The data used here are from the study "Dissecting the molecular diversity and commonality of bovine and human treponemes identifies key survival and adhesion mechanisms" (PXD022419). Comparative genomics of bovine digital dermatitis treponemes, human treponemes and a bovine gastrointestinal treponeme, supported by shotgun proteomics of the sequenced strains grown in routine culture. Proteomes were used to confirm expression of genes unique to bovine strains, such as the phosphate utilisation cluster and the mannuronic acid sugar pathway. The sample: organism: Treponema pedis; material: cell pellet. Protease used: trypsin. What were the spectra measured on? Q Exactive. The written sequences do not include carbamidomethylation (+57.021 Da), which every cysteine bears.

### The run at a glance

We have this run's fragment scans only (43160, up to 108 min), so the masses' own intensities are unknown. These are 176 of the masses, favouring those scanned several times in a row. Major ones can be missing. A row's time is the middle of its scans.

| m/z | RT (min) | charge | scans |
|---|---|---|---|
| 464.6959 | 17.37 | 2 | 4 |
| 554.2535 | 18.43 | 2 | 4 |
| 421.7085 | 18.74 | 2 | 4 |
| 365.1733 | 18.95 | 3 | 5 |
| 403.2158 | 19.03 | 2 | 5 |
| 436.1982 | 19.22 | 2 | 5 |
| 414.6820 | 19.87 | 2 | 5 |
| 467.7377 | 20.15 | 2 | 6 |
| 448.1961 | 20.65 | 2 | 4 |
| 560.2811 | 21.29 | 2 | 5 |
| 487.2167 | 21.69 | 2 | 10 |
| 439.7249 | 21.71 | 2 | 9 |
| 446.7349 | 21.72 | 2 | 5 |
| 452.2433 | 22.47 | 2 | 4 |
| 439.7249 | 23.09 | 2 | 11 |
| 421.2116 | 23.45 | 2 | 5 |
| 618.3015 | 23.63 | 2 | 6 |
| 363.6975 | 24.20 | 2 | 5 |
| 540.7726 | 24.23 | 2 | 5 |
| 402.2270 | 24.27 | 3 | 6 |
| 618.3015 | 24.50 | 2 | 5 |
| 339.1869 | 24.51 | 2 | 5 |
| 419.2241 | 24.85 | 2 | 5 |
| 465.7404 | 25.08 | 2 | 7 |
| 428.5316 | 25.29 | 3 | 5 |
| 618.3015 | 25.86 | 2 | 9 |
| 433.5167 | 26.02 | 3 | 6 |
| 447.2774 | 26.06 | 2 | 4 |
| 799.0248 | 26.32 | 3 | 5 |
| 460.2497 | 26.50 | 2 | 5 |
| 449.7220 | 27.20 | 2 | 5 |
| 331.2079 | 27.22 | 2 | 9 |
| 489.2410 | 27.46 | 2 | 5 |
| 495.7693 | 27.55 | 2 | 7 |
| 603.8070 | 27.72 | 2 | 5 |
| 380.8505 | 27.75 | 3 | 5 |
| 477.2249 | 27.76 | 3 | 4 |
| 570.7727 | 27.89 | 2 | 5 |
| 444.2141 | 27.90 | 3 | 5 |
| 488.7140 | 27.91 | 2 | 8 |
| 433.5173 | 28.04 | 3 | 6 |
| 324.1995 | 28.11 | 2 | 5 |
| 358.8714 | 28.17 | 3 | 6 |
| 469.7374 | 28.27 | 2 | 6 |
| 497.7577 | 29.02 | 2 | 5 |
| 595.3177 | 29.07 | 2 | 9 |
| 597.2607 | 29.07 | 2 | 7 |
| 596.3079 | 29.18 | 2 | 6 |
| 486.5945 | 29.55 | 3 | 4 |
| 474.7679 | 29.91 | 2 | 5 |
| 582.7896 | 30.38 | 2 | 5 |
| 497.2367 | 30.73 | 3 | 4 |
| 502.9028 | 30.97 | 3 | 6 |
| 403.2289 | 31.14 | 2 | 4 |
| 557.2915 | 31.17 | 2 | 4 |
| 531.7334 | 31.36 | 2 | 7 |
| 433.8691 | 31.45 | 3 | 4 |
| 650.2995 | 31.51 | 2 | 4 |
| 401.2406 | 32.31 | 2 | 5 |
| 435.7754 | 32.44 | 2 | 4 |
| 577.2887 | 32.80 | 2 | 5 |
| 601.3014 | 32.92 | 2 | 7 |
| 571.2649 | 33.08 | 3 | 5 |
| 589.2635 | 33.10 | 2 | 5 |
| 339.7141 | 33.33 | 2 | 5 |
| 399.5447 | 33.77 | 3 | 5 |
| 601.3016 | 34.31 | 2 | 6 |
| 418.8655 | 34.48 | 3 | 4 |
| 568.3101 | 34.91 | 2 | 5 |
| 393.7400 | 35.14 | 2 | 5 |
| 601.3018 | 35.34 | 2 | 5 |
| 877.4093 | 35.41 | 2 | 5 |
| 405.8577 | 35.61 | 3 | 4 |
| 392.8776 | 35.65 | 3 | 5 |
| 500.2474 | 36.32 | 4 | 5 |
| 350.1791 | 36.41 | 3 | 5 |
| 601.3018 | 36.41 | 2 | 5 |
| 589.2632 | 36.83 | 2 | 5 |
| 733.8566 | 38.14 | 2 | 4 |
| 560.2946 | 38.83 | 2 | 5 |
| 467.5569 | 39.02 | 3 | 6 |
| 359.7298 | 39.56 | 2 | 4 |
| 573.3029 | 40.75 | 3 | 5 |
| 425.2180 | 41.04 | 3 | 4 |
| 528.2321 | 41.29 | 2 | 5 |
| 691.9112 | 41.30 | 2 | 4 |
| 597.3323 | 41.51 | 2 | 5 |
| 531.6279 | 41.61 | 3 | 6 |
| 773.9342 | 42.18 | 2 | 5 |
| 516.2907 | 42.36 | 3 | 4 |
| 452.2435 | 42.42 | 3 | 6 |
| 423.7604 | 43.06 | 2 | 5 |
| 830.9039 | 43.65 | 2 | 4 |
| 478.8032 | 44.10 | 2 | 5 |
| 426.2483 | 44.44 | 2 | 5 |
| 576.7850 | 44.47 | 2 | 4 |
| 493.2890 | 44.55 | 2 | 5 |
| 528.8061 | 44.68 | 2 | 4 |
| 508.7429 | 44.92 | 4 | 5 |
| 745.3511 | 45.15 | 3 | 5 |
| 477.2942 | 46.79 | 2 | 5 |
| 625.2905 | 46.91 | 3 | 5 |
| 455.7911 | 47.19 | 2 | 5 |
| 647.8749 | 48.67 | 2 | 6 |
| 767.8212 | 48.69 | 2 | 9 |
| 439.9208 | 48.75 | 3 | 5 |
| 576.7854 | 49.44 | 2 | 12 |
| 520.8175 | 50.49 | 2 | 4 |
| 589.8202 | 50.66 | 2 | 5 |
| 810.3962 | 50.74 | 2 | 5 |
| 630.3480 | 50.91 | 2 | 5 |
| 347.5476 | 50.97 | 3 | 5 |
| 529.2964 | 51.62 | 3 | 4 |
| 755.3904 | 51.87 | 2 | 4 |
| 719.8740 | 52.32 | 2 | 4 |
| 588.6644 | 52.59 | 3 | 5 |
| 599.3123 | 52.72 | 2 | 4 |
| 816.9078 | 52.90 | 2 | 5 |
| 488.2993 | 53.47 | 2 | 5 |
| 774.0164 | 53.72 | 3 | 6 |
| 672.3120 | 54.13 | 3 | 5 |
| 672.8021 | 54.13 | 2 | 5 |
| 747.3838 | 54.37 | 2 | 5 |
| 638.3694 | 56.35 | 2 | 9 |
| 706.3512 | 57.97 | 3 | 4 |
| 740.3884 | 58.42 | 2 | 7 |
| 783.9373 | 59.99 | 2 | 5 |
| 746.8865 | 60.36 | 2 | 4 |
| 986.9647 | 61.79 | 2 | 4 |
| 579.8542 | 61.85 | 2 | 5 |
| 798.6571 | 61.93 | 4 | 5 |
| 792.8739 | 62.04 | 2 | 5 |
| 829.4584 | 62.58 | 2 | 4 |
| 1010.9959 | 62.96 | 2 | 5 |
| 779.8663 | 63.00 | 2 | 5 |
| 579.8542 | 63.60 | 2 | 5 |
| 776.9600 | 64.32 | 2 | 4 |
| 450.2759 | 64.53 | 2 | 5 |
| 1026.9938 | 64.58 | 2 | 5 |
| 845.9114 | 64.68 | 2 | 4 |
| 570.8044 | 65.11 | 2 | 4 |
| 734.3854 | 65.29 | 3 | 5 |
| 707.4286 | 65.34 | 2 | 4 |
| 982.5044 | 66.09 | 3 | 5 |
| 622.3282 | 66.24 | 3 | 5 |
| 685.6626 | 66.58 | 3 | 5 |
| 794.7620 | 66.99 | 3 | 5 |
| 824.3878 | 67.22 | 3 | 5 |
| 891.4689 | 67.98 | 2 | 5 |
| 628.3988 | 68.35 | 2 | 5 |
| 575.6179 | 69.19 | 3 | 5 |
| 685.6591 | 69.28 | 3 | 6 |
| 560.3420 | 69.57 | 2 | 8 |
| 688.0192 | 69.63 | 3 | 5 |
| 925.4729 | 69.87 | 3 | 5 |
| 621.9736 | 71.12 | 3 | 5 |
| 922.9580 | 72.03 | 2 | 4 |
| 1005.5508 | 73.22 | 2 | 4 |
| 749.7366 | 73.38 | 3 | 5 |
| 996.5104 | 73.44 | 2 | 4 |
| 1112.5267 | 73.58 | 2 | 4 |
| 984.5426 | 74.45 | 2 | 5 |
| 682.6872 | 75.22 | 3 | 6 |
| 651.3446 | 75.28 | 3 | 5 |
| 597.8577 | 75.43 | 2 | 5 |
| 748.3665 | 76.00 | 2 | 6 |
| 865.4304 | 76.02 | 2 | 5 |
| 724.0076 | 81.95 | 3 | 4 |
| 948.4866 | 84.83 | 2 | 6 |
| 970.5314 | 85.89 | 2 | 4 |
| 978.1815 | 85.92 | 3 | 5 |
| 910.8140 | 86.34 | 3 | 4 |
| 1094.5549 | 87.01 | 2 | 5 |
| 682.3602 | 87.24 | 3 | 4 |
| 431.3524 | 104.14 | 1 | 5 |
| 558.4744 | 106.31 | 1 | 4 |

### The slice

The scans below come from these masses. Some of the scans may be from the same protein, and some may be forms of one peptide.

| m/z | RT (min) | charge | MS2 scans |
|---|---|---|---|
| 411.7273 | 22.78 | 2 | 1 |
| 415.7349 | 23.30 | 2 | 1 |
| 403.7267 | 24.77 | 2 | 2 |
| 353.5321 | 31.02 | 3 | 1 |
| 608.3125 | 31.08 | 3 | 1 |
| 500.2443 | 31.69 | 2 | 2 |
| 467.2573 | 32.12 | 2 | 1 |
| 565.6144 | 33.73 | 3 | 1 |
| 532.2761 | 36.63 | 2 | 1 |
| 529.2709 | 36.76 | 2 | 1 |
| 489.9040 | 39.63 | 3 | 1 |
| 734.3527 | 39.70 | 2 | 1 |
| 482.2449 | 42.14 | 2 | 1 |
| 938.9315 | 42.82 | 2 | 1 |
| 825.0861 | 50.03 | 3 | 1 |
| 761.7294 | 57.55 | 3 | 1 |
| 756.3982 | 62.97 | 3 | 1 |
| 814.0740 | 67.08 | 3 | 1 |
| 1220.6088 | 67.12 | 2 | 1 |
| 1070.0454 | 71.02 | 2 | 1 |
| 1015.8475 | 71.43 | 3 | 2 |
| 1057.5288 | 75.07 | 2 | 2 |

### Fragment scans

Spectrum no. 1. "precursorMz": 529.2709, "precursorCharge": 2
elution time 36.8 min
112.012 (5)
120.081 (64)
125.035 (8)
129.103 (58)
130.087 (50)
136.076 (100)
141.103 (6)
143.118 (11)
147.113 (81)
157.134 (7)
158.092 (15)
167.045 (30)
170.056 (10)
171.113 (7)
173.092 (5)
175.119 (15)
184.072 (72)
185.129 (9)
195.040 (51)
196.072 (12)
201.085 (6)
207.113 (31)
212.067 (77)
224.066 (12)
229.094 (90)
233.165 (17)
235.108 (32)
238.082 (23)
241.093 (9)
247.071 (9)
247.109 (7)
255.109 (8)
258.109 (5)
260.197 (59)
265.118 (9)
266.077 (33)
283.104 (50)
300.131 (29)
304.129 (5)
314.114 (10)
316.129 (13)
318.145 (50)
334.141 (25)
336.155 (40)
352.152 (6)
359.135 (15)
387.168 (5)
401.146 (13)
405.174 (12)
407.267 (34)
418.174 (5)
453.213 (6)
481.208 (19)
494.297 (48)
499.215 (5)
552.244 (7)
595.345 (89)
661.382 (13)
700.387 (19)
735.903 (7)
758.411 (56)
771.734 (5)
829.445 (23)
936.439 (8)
Best match: NNAYTSFIK (confidence 99%)
Assigned peaks: 120.081 imm. F, 129.103 y1-H2O, 130.087 y1-NH3, 136.076 imm. Y, 147.113 y1, 207.113 AY-CO internal, 212.067 b2-NH3, 229.094 b2, 235.108 AY internal, 247.109 YT-H2O internal, 260.197 y2, 265.118 YT internal, 283.104 b3-NH3, 300.131 b3, 318.145 AYT-H2O internal, 334.141 YTS-H2O internal, 336.155 AYT internal, 352.152 YTS internal, 407.267 y3, 494.297 y4, 595.345 y5, 758.411 y6, 829.445 y7

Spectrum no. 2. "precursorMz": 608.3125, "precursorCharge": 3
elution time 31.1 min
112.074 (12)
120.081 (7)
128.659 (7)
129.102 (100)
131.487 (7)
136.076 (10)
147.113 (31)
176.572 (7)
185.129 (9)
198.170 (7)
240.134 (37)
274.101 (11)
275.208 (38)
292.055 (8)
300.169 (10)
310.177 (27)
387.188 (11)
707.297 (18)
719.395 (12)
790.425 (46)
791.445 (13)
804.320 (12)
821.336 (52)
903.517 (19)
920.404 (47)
Best match: KEYGNDNVIASDIEKK (confidence 90%)
Assigned peaks: 129.102 y1-H2O, 136.076 imm. Y, 147.113 y1, 185.129 IA internal, 240.134 b2-H2O, 274.101 ASD internal, 275.208 y2, 387.188 IASD internal, 707.297 b6, 719.395 y6, 790.425 y7, 804.320 b7-NH3, 821.336 b7, 903.517 y8, 920.404 b8

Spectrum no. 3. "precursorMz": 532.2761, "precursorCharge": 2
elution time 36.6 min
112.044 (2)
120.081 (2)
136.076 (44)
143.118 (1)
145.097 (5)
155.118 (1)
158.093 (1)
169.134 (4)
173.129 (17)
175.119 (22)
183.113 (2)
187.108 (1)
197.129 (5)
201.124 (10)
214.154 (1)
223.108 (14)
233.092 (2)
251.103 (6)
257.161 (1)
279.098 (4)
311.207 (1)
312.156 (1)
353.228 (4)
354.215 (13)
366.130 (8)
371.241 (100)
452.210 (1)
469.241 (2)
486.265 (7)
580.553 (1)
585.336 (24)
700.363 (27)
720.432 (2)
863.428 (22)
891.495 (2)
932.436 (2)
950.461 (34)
Best match: ISYDVDPVR (confidence 99%)
Assigned peaks: 136.076 imm. Y, 158.093 y1-NH3, 169.134 PV-CO internal, 173.129 a2, 175.119 y1, 183.113 b2-H2O, 197.129 PV internal, 201.124 b2, 223.108 SY-CO internal, 233.092 SY-H2O internal, 251.103 SY internal, 257.161 y2-NH3, 279.098 YD internal, 312.156 VDP internal, 353.228 y3-H2O, 354.215 y3-NH3, 366.130 SYD internal, 371.241 y3, 469.241 y4-NH3, 486.265 y4, 585.336 y5, 700.363 y6, 863.428 y7, 950.461 y8

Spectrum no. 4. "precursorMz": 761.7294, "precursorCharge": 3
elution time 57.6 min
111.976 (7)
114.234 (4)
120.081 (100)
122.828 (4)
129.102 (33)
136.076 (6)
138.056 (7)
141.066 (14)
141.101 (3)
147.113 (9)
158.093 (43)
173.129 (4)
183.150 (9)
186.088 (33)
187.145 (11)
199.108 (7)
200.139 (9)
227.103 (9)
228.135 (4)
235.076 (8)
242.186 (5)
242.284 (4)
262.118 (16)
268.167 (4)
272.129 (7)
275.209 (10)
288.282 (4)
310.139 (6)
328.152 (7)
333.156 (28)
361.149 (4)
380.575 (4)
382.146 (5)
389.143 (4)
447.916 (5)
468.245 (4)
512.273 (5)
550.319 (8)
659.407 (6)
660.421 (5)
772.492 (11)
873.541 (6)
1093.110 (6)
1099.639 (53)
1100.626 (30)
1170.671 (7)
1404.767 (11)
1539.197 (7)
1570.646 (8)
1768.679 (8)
Best match: NAFNITAM[+15.9949]SFAPETIAAEIKK (confidence 99%)
Assigned peaks: 120.081 imm. F, 129.102 y1-H2O, 147.113 y1, 158.093 a2, 186.088 b2, 199.108 PE-CO internal, 200.139 NI-CO internal, 227.103 PE internal, 228.135 NI internal, 235.076 M[+15.9949]S internal, 242.186 IK internal, 262.118 FN internal, 275.209 y2, 310.139 PET-H2O internal, 328.152 PET internal, 333.156 b3, 382.146 M[+15.9949]SF internal, 512.273 PETIA internal, 550.319 y10^2+, 659.407 y6, 772.492 y7, 873.541 y8, 1099.639 y10, 1170.671 y11, 1404.767 y13

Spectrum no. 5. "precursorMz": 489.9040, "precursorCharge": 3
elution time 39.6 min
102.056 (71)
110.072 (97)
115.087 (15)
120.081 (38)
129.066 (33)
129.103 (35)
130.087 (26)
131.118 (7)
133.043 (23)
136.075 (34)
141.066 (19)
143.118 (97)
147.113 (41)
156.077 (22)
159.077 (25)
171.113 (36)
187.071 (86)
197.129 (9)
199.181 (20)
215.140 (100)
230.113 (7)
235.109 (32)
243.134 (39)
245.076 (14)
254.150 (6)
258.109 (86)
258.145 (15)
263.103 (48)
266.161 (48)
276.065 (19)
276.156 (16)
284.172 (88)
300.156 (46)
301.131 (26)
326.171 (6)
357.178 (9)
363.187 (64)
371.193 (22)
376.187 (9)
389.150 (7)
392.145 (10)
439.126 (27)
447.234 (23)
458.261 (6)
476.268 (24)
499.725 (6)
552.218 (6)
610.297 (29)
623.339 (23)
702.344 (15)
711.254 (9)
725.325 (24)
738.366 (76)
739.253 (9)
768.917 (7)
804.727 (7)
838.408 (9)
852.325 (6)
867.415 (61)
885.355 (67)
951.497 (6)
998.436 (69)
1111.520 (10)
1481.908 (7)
Best match: VAGELLCDYYHK (confidence 99%)
Assigned peaks: 102.056 imm. E, 110.072 imm. H, 129.103 y1-H2O, 130.087 y1-NH3, 133.043 imm. C(cam), 136.075 imm. Y, 143.118 a2, 147.113 y1, 171.113 b2, 258.109 AGE internal, 266.161 y2-H2O, 284.172 y2, 300.156 GEL internal, 357.178 b4, 371.193 AGEL internal, 389.150 LCD internal, 439.126 CDY internal, 447.234 y3, 499.725 y7^2+, 610.297 y4, 725.325 y5, 885.355 y6, 998.436 y7, 1111.520 y8

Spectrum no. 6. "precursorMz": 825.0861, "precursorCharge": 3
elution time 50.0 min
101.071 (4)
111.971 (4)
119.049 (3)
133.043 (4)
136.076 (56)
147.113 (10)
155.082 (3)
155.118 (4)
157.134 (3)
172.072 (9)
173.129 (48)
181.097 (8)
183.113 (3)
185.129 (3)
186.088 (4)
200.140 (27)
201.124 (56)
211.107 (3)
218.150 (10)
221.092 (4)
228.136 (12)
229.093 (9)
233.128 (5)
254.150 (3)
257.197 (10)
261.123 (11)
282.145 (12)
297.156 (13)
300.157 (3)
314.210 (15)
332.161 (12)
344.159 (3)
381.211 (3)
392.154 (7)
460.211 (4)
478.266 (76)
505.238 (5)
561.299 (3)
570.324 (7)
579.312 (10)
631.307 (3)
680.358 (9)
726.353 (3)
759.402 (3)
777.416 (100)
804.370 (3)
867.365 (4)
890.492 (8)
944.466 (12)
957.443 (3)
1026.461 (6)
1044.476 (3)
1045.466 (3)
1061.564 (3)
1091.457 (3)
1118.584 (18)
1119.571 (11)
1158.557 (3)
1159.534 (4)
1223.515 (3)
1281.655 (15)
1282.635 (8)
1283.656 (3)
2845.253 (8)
Best match: unknown

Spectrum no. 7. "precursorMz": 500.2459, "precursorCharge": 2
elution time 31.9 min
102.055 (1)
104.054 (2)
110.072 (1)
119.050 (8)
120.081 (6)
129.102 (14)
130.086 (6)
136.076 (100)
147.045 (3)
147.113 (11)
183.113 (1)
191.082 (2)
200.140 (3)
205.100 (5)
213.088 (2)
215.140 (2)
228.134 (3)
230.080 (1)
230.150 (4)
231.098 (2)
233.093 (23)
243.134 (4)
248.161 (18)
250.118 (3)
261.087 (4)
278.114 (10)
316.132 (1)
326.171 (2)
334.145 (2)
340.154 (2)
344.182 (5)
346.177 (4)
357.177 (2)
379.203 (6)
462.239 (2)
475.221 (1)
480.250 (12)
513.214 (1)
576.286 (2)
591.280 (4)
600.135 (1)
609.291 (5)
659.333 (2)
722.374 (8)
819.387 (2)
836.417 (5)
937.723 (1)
Best match: YNLETMTK (confidence 99%)
Assigned peaks: 102.055 imm. E, 104.054 imm. M, 129.102 y1-H2O, 130.086 y1-NH3, 136.076 imm. Y, 147.113 y1, 200.140 NL-CO internal, 213.088 ET-H2O internal, 215.140 LE-CO internal, 228.134 NL internal, 230.150 y2-H2O, 231.098 ET internal, 243.134 LE internal, 248.161 y2, 250.118 a2, 261.087 b2-NH3, 278.114 b2, 316.132 TMT-H2O internal, 326.171 LET-H2O internal, 334.145 TMT internal, 344.182 LET internal, 357.177 NLE internal, 379.203 y3, 462.239 y4-H2O, 475.221 LETM internal, 480.250 y4, 591.280 y5-H2O, 609.291 y5, 722.374 y6, 819.387 y7-NH3, 836.417 y7

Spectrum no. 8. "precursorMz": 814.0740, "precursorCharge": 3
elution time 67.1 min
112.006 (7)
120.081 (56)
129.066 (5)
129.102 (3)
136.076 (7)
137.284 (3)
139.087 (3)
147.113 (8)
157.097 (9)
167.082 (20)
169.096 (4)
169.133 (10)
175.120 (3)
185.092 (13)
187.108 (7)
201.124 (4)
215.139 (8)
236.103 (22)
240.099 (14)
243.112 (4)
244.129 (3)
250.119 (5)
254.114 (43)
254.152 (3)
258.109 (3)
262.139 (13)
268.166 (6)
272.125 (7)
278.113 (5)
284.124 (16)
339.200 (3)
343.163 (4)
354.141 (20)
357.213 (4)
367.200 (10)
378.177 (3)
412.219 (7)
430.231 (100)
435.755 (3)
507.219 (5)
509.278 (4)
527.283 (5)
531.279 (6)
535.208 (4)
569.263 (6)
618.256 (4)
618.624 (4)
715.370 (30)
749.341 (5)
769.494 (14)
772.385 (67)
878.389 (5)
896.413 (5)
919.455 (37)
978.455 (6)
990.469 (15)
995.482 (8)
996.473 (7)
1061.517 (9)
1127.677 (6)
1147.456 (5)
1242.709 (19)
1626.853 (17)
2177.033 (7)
Best match: EQNYTLFVPSSIAAFGPSTPADK (confidence 99%)
Assigned peaks: 120.081 imm. F, 129.102 y1-H2O, 136.076 imm. Y, 147.113 y1, 157.097 PS-CO internal, 167.082 PS-H2O internal, 169.096 PA internal, 185.092 PS internal, 201.124 SI internal, 215.139 TL internal, 240.099 b2-H2O, 244.129 y2-H2O, 250.119 NY-CO internal, 254.114 PSS-H2O internal, 258.109 b2, 262.139 y2, 272.125 PSS internal, 278.113 NY internal, 284.124 PAD internal, 343.163 GPST internal, 354.141 b3-H2O, 378.177 y8-NH3^2+, 412.219 y4-H2O, 430.231 y4, 507.219 a4, 527.283 PSSIAA internal, 531.279 y5, 535.208 b4, 618.256 b5-H2O, 715.370 y7, 749.341 b6, 772.385 y8, 896.413 b7, 919.455 y9, 978.455 b8-NH3, 995.482 b8, 1061.517 y11

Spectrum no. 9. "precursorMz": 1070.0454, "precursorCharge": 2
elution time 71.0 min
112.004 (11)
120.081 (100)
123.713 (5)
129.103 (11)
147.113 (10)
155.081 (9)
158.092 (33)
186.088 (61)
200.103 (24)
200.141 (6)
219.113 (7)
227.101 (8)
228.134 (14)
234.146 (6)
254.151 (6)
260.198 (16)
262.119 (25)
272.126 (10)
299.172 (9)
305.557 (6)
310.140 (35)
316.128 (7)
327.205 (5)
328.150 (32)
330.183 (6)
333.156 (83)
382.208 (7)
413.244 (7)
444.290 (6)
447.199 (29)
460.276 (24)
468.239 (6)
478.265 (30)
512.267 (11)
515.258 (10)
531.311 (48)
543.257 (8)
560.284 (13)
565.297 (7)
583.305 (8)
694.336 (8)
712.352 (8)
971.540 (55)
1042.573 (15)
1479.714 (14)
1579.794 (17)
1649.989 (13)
Compared with scan 4, the neutral mass is about 144.09 Da lighter. Recurring here: scan 4's b2, b3 and y1.
Best match: NAFNITAMSFAPETIAAEIK (confidence 99%)
Assigned peaks: 120.081 imm. F, 129.103 y1-H2O, 147.113 y1, 158.092 a2, 186.088 b2, 200.141 NI-CO internal, 219.113 AF internal, 227.101 PE internal, 228.134 NI internal, 260.198 y2, 262.119 FN internal, 272.126 AAE internal, 310.140 PET-H2O internal, 316.128 b3-NH3, 328.150 PET internal, 333.156 b3, 447.199 b4, 460.276 y4, 531.311 y5, 543.257 b5-NH3, 560.284 b5, 583.305 PETIAA internal, 971.540 y9, 1042.573 y10, 1579.794 y15

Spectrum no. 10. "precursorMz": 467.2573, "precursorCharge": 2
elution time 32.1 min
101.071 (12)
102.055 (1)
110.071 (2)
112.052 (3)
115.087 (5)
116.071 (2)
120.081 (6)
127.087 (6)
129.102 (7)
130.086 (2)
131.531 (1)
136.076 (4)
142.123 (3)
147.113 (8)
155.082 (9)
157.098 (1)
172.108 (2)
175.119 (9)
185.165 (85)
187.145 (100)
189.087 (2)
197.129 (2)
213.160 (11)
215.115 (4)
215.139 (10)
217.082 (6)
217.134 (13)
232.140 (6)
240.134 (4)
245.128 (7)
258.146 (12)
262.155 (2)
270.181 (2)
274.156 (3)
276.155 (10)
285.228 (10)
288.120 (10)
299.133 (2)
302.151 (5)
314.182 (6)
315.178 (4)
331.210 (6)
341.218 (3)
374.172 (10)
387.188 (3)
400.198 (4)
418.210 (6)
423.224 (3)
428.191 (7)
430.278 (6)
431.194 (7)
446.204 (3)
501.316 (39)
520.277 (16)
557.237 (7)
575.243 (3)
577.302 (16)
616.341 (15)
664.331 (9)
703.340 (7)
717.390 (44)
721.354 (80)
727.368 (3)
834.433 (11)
Best match: VIGSGPFEK (confidence 99%)
Assigned peaks: 102.055 imm. E, 120.081 imm. F, 129.102 y1-H2O, 130.086 y1-NH3, 147.113 y1, 185.165 a2, 213.160 b2, 258.146 y2-H2O, 270.181 b3, 276.155 y2, 299.133 GSGP internal, 302.151 GPF internal, 374.172 PFE internal, 423.224 y3, 431.194 GPFE internal, 520.277 y4, 577.302 y5, 664.331 y6, 703.340 y7-H2O, 721.354 y7, 834.433 y8
Probable second peptide in the scan: TLTDAVVGR, 2+, precursor 466.26. Ions: 175.119 y1, 215.139 b2, 232.140 y2, 331.210 y3, 430.278 y4, 501.316 y5, 616.341 y6, 717.390 y7

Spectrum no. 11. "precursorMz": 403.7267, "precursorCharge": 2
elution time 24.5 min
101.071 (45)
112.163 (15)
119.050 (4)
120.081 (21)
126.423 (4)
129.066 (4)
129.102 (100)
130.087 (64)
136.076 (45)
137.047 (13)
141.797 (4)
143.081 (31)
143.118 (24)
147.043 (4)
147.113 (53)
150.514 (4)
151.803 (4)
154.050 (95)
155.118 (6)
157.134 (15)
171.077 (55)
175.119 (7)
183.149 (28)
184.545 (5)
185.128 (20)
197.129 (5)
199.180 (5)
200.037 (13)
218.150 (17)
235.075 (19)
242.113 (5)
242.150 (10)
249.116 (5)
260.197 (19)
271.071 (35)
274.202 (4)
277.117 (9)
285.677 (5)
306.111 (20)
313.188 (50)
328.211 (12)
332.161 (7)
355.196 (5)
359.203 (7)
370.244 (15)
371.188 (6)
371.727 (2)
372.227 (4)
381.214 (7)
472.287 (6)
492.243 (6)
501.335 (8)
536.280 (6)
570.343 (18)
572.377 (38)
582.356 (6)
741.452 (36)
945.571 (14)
Best match: SM[+15.9949]ALQIK (confidence 90%)
Assigned peaks: 101.071 imm. Q, 129.102 y1-H2O, 130.087 y1-NH3, 147.113 y1, 171.077 b2-CH4SO, 235.075 b2, 242.113 b3-CH4SO, 260.197 y2, 306.111 b3, 313.188 ALQ internal, 332.161 M[+15.9949]AL internal, 355.196 b4-CH4SO, 370.244 y3-H2O, 371.727 parent-CH4SO^2+, 501.335 y4, 572.377 y5

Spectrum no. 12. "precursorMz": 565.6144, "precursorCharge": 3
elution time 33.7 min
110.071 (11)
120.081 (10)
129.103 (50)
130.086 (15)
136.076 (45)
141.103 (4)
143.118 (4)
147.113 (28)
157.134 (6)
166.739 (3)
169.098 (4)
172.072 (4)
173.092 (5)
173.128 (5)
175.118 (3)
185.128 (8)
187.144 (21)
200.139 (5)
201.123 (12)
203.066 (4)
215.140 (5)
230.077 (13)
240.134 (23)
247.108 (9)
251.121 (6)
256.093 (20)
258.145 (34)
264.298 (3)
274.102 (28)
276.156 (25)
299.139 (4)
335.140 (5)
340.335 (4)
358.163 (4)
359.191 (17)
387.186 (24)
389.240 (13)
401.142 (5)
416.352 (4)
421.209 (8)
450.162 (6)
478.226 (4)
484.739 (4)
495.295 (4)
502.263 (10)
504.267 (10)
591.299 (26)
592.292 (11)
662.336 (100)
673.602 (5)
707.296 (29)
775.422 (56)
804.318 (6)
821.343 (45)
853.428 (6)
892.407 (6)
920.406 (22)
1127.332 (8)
Compared with scan 2, this peptide measures about 128.09 Da lighter. Shared peaks include scan 2's b6, b7, b8 and y1. Moved by the same mass: scan 2's y6 to 591.299 (y5 here), y7 to 662.336 (y6 here), y8 to 775.422 (y7 here).
Best match: KEYGNDNVIASDIEK (confidence 99%)
Assigned peaks: 129.103 y1-H2O, 130.086 y1-NH3, 136.076 imm. Y, 147.113 y1, 157.134 IA-CO internal, 172.072 GN internal, 185.128 IA internal, 203.066 SD internal, 230.077 ND internal, 240.134 b2-H2O, 256.093 ASD-H2O internal, 258.145 b2, 274.102 ASD internal, 276.156 y2, 358.163 DIE internal, 387.186 IASD internal, 389.240 y3, 401.142 GNDN internal, 421.209 b3, 450.162 YGND internal, 478.226 b4, 504.267 y4, 591.299 y5, 662.336 y6, 707.296 b6, 775.422 y7, 804.318 b7-NH3, 821.343 b7, 920.406 b8

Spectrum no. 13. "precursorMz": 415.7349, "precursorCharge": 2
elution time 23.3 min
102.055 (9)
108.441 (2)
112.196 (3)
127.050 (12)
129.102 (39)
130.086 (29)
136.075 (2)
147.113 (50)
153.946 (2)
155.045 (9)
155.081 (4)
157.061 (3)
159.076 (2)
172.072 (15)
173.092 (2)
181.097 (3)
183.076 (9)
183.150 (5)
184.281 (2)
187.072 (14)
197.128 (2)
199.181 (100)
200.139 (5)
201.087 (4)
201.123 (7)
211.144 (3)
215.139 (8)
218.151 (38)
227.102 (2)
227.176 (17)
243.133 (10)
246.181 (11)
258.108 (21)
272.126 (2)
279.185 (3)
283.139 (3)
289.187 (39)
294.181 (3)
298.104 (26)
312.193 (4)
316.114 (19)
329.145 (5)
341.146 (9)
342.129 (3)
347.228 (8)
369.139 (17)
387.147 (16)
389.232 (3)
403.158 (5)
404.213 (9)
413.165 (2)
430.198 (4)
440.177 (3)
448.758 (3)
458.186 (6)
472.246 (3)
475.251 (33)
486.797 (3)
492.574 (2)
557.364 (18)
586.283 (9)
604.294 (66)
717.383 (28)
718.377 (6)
Best match: LLEADAAK (confidence 99%)
Assigned peaks: 102.055 imm. E, 129.102 y1-H2O, 130.086 y1-NH3, 147.113 y1, 159.076 AD-CO internal, 173.092 EA-CO internal, 183.076 EA-H2O internal, 187.072 AD internal, 199.181 a2, 200.139 y2-H2O, 201.087 EA internal, 201.123 y2-NH3, 215.139 LE-CO internal, 218.151 y2, 227.176 b2, 243.133 LE internal, 258.108 ADA internal, 289.187 y3, 298.104 EAD-H2O internal, 316.114 EAD internal, 329.145 ADAA internal, 404.213 y4, 475.251 y5, 586.283 y6-H2O, 604.294 y6, 717.383 y7

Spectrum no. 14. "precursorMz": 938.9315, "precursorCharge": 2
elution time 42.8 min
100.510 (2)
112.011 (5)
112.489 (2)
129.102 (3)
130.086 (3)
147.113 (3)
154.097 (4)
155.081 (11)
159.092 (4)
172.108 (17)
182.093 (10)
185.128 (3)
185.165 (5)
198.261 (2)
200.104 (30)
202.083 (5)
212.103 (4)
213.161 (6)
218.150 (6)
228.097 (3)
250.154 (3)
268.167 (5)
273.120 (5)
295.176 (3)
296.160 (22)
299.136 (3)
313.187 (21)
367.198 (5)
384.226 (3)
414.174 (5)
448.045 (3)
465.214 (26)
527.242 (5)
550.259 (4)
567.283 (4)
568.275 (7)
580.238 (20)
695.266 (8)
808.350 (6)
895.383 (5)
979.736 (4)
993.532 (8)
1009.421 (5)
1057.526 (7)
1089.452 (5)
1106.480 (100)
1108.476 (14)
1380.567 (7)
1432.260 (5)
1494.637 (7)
Best match: QAIANSWPNSLDDSCAK (confidence 99%)
Assigned peaks: 129.102 y1-H2O, 130.086 y1-NH3, 147.113 y1, 159.092 imm. W, 172.108 a2, 182.093 b2-H2O, 185.128 AI internal, 200.104 b2, 202.083 NS internal, 212.103 PN internal, 218.150 y2, 273.120 ANS internal, 295.176 b3-H2O, 296.160 b3-NH3, 299.136 PNS internal, 313.187 b3, 367.198 b4-NH3, 384.226 b4, 465.214 y4, 527.242 PNSLD internal, 567.283 b6-H2O, 568.275 b6-NH3, 580.238 y5, 695.266 y6, 808.350 y7, 895.383 y8, 1009.421 y9, 1089.452 y10-NH3, 1106.480 y10

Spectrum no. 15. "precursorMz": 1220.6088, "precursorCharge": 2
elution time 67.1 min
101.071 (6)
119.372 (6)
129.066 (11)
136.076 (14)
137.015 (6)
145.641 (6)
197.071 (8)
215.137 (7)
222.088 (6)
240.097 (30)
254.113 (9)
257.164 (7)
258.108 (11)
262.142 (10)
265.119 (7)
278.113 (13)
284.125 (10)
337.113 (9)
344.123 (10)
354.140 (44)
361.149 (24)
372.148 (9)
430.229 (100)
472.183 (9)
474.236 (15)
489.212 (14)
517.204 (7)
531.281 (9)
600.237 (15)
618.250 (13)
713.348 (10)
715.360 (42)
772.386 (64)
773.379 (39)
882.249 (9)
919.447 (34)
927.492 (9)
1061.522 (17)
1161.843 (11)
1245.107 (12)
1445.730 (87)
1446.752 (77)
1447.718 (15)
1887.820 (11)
Same neutral mass as scan 8, at another charge and at about the same time. Shared peaks include that scan's b2, y2, y4, y5, y7, y8, y9 and y11.
Best match: EQNYTLFVPSSIAAFGPSTPADK (confidence 90%)
Assigned peaks: 101.071 imm. Q, 136.076 imm. Y, 215.137 TL internal, 240.097 b2-H2O, 258.108 b2, 262.142 y2, 265.119 YT internal, 278.113 NY internal, 284.125 PAD internal, 354.140 b3-H2O, 372.148 b3, 430.229 y4, 517.204 b4-H2O, 531.281 y5, 618.250 b5-H2O, 715.360 y7, 772.386 y8, 919.447 y9, 1061.522 y11, 1445.730 y15

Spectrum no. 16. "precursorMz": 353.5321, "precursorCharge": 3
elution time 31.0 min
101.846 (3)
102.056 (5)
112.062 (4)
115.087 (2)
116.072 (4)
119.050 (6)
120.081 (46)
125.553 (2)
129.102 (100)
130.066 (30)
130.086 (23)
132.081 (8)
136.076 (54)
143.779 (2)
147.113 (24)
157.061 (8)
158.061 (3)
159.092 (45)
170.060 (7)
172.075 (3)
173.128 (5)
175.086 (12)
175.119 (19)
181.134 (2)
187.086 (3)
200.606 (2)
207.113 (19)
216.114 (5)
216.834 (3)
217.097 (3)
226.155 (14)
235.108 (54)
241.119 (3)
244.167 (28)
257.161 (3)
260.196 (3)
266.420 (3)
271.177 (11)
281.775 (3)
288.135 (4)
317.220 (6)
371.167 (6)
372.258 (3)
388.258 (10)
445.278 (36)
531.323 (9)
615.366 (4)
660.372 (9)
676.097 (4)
Best match: KEWGWKPK (confidence 70%)
Assigned peaks: 102.056 imm. E, 129.102 y1-H2O, 130.086 y1-NH3, 147.113 y1, 159.092 imm. W, 226.155 y2-H2O, 241.119 b2-NH3, 244.167 y2, 372.258 y3, 615.366 y5

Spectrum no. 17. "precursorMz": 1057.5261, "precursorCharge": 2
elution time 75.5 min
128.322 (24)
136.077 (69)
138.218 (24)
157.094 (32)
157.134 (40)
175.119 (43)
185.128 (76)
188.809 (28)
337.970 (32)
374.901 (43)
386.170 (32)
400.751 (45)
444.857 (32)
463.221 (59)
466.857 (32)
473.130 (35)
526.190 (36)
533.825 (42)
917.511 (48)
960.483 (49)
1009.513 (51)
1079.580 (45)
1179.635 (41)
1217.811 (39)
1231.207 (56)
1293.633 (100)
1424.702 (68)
Best match: LAYDINMNGLYNMLEIAR (confidence 90%)
Assigned peaks: 136.077 imm. Y, 157.134 a2, 175.119 y1, 185.128 b2, 463.221 b4, 1009.513 y8, 1424.702 y12

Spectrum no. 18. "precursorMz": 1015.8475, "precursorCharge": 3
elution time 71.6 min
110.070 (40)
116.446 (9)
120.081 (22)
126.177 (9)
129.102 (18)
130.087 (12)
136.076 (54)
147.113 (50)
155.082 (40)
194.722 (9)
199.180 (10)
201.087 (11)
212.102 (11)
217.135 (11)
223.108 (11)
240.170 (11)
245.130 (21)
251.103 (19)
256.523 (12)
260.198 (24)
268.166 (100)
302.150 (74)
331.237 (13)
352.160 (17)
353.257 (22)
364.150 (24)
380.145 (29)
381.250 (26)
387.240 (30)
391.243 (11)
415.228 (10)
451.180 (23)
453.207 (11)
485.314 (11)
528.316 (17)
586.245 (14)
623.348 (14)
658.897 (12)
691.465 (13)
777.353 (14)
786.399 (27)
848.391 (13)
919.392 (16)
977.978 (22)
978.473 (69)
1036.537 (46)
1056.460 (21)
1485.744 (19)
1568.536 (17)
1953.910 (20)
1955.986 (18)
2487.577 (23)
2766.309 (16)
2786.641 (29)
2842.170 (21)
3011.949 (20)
Best match: FPGLISYEALPGGGTTDYAVHIYYEALK (confidence 90%)
Assigned peaks: 110.070 imm. H, 120.081 imm. F, 129.102 y1-H2O, 130.087 y1-NH3, 136.076 imm. Y, 147.113 y1, 212.102 PGG internal, 217.135 a2, 245.130 b2, 260.198 y2, 268.166 PGL internal, 302.150 b3, 331.237 y3, 364.150 YEA internal, 380.145 SYE internal, 381.250 PGLI internal, 387.240 a4, 415.228 b4, 451.180 SYEA internal, 528.316 b5, 623.348 y5, 786.399 y6, 977.978 y18^2+, 1036.537 y8

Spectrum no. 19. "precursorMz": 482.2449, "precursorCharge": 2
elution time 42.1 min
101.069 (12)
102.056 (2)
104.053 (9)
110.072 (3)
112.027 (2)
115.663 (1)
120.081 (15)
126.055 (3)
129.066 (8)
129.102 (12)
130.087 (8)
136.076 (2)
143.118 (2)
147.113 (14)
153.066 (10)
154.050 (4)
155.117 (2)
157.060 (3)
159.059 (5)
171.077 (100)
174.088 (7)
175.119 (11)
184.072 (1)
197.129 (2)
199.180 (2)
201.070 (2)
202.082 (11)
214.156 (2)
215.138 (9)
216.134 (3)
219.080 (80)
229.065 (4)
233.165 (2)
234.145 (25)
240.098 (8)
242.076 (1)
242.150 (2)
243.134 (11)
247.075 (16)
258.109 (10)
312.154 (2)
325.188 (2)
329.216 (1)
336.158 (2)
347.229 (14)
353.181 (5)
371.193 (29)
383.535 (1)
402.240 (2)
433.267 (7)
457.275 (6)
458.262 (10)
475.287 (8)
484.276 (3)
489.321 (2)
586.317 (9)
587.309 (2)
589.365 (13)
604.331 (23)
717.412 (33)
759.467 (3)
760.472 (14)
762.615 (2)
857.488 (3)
Best match: DMLEQLSK (confidence 99%)
Assigned peaks: 102.056 imm. E, 104.053 imm. M, 129.102 y1-H2O, 130.087 y1-NH3, 147.113 y1, 214.156 QL-CO internal, 215.138 LE-CO internal, 216.134 y2-H2O, 219.080 a2, 229.065 b2-H2O, 234.145 y2, 240.098 EQ-H2O internal, 242.150 QL internal, 243.134 LE internal, 247.075 b2, 258.109 EQ internal, 329.216 y3-H2O, 347.229 y3, 353.181 LEQ-H2O internal, 371.193 LEQ internal, 457.275 y4-H2O, 458.262 y4-NH3, 475.287 y4, 484.276 LEQL internal, 586.317 y5-H2O, 587.309 y5-NH3, 604.331 y5, 717.412 y6

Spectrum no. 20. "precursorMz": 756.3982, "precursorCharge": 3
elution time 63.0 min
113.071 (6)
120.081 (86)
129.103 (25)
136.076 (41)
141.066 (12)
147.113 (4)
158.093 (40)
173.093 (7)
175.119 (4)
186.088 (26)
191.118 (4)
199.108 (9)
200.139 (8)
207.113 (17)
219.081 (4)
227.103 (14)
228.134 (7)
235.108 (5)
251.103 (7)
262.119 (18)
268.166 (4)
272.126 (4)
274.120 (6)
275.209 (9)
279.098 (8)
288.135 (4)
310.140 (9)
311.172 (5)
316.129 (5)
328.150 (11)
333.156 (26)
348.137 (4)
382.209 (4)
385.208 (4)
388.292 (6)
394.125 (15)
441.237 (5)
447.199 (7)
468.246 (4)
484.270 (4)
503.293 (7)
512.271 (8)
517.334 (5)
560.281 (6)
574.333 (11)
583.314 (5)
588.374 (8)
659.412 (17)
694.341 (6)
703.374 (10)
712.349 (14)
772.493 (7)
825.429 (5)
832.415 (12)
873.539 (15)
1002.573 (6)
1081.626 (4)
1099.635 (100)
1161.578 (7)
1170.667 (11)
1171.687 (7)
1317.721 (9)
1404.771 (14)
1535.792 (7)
Against scan 4, this peptide measures about 15.99 Da lighter. Recurring here: that scan's y1, y2, y6, y7, y8, y10, y11 and y13.
Best match: NAFNITAMSFAPETIAAEIKK (confidence 99%)
Assigned peaks: 120.081 imm. F, 129.103 y1-H2O, 147.113 y1, 158.093 a2, 173.093 TA internal, 186.088 b2, 199.108 PE-CO internal, 200.139 NI-CO internal, 207.113 SF-CO internal, 219.081 MS internal, 227.103 PE internal, 228.134 NI internal, 235.108 SF internal, 262.119 FN internal, 272.126 AAE internal, 275.209 y2, 310.140 PET-H2O internal, 316.129 b3-NH3, 328.150 PET internal, 333.156 b3, 385.208 IAAE internal, 388.292 y3, 441.237 PETI internal, 447.199 b4, 512.271 PETIA internal, 517.334 y4, 560.281 b5, 588.374 y5, 659.412 y6, 772.493 y7, 873.539 y8, 1002.573 y9, 1081.626 y10-H2O, 1099.635 y10, 1170.667 y11, 1404.771 y13
Probable second peptide in the scan: YDDYLYFKDTLEEAGALSR, 3+, precursor 757.03. Ions: 175.119 y1, 279.098 b2, 394.125 b3, 503.293 y5, 574.333 y6, 703.374 y7, 832.415 y8, 1161.578 y11

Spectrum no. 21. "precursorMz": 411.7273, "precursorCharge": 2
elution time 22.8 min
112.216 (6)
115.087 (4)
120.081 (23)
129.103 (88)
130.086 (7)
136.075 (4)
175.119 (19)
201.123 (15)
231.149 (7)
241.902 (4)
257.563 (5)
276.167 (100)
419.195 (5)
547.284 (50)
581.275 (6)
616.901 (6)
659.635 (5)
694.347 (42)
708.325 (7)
Best match: KFGVDTR (confidence 99%)
Assigned peaks: 120.081 imm. F, 175.119 y1, 276.167 b2, 419.195 FGVD internal, 547.284 b5, 694.347 y6

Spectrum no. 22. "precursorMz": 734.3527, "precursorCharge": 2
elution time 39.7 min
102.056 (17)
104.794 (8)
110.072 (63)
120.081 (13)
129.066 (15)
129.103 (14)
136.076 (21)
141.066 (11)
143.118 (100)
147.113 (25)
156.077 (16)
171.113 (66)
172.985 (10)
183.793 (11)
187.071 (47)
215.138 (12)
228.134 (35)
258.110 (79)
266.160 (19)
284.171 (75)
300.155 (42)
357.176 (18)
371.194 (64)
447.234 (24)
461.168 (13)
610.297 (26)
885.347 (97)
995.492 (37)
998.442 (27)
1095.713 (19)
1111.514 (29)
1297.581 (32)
The same neutral mass as scan 5, in a different charge state and at about the same time. Recurring here: scan 5's b4, y1, y2, y3, y4, y6, y7 and y8.
Best match: VAGELLCDYYHK (confidence 99%)
Assigned peaks: 102.056 imm. E, 110.072 imm. H, 129.066 AG internal, 129.103 y1-H2O, 136.076 imm. Y, 143.118 a2, 147.113 y1, 171.113 b2, 187.071 GE internal, 228.134 b3, 258.110 AGE internal, 266.160 y2-H2O, 284.171 y2, 300.155 GEL internal, 357.176 b4, 371.194 AGEL internal, 447.234 y3, 610.297 y4, 885.347 y6, 998.442 y7, 1111.514 y8, 1297.581 y10

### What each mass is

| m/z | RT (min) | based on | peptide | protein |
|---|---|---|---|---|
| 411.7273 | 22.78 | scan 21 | KFGVDTR | kbl |
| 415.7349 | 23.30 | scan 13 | LLEADAAK | kbl |
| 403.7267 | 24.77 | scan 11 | SM[+15.9949]ALQIK | ABC transporter permease (A0A0B7H1P9) |
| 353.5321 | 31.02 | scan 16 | KEWGWKPK (uncertain) | kbl, if the peptide is right |
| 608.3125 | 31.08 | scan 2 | KEYGNDNVIASDIEKK | kbl |
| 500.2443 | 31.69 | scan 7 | YNLETMTK | kbl |
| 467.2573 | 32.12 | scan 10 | VIGSGPFEK | kbl |
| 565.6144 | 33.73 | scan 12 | KEYGNDNVIASDIEK | kbl |
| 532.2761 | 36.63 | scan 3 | ISYDVDPVR | kbl |
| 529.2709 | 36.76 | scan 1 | NNAYTSFIK | kbl |
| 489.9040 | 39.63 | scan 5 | VAGELLCDYYHK | kbl |
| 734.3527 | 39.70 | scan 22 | VAGELLCDYYHK | kbl |
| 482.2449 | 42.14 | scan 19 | DMLEQLSK | kbl |
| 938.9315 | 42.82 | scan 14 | QAIANSWPNSLDDSCAK | kbl |
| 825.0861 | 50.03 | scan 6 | unlabelled | - |
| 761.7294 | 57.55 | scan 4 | NAFNITAM[+15.9949]SFAPETIAAEIKK | kbl |
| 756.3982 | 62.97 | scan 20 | NAFNITAMSFAPETIAAEIKK | kbl |
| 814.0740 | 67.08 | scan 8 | EQNYTLFVPSSIAAFGPSTPADK | kbl |
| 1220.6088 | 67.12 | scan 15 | EQNYTLFVPSSIAAFGPSTPADK | kbl |
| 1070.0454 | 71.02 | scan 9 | NAFNITAMSFAPETIAAEIK | kbl |
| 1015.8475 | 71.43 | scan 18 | FPGLISYEALPGGGTTDYAVHIYYEALK | kbl |
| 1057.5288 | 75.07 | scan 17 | LAYDINMNGLYNMLEIAR | kbl |

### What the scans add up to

- Scans 1, 2, 3, 4, 5, 7, 8, 9, 10, 12, 13, 14, 15, 17, 18, 19, 20, 21 and 22: 16 peptides of Threonine dehydrogenase (kbl, S6A928, Treponema pedis). These scans cover residues 25-40, 45-53, 91-131, 149-167, 171-207, 227-234, 239-259, 266-291 and 300-315 of its 358 residues. Scan 16 may belong here too.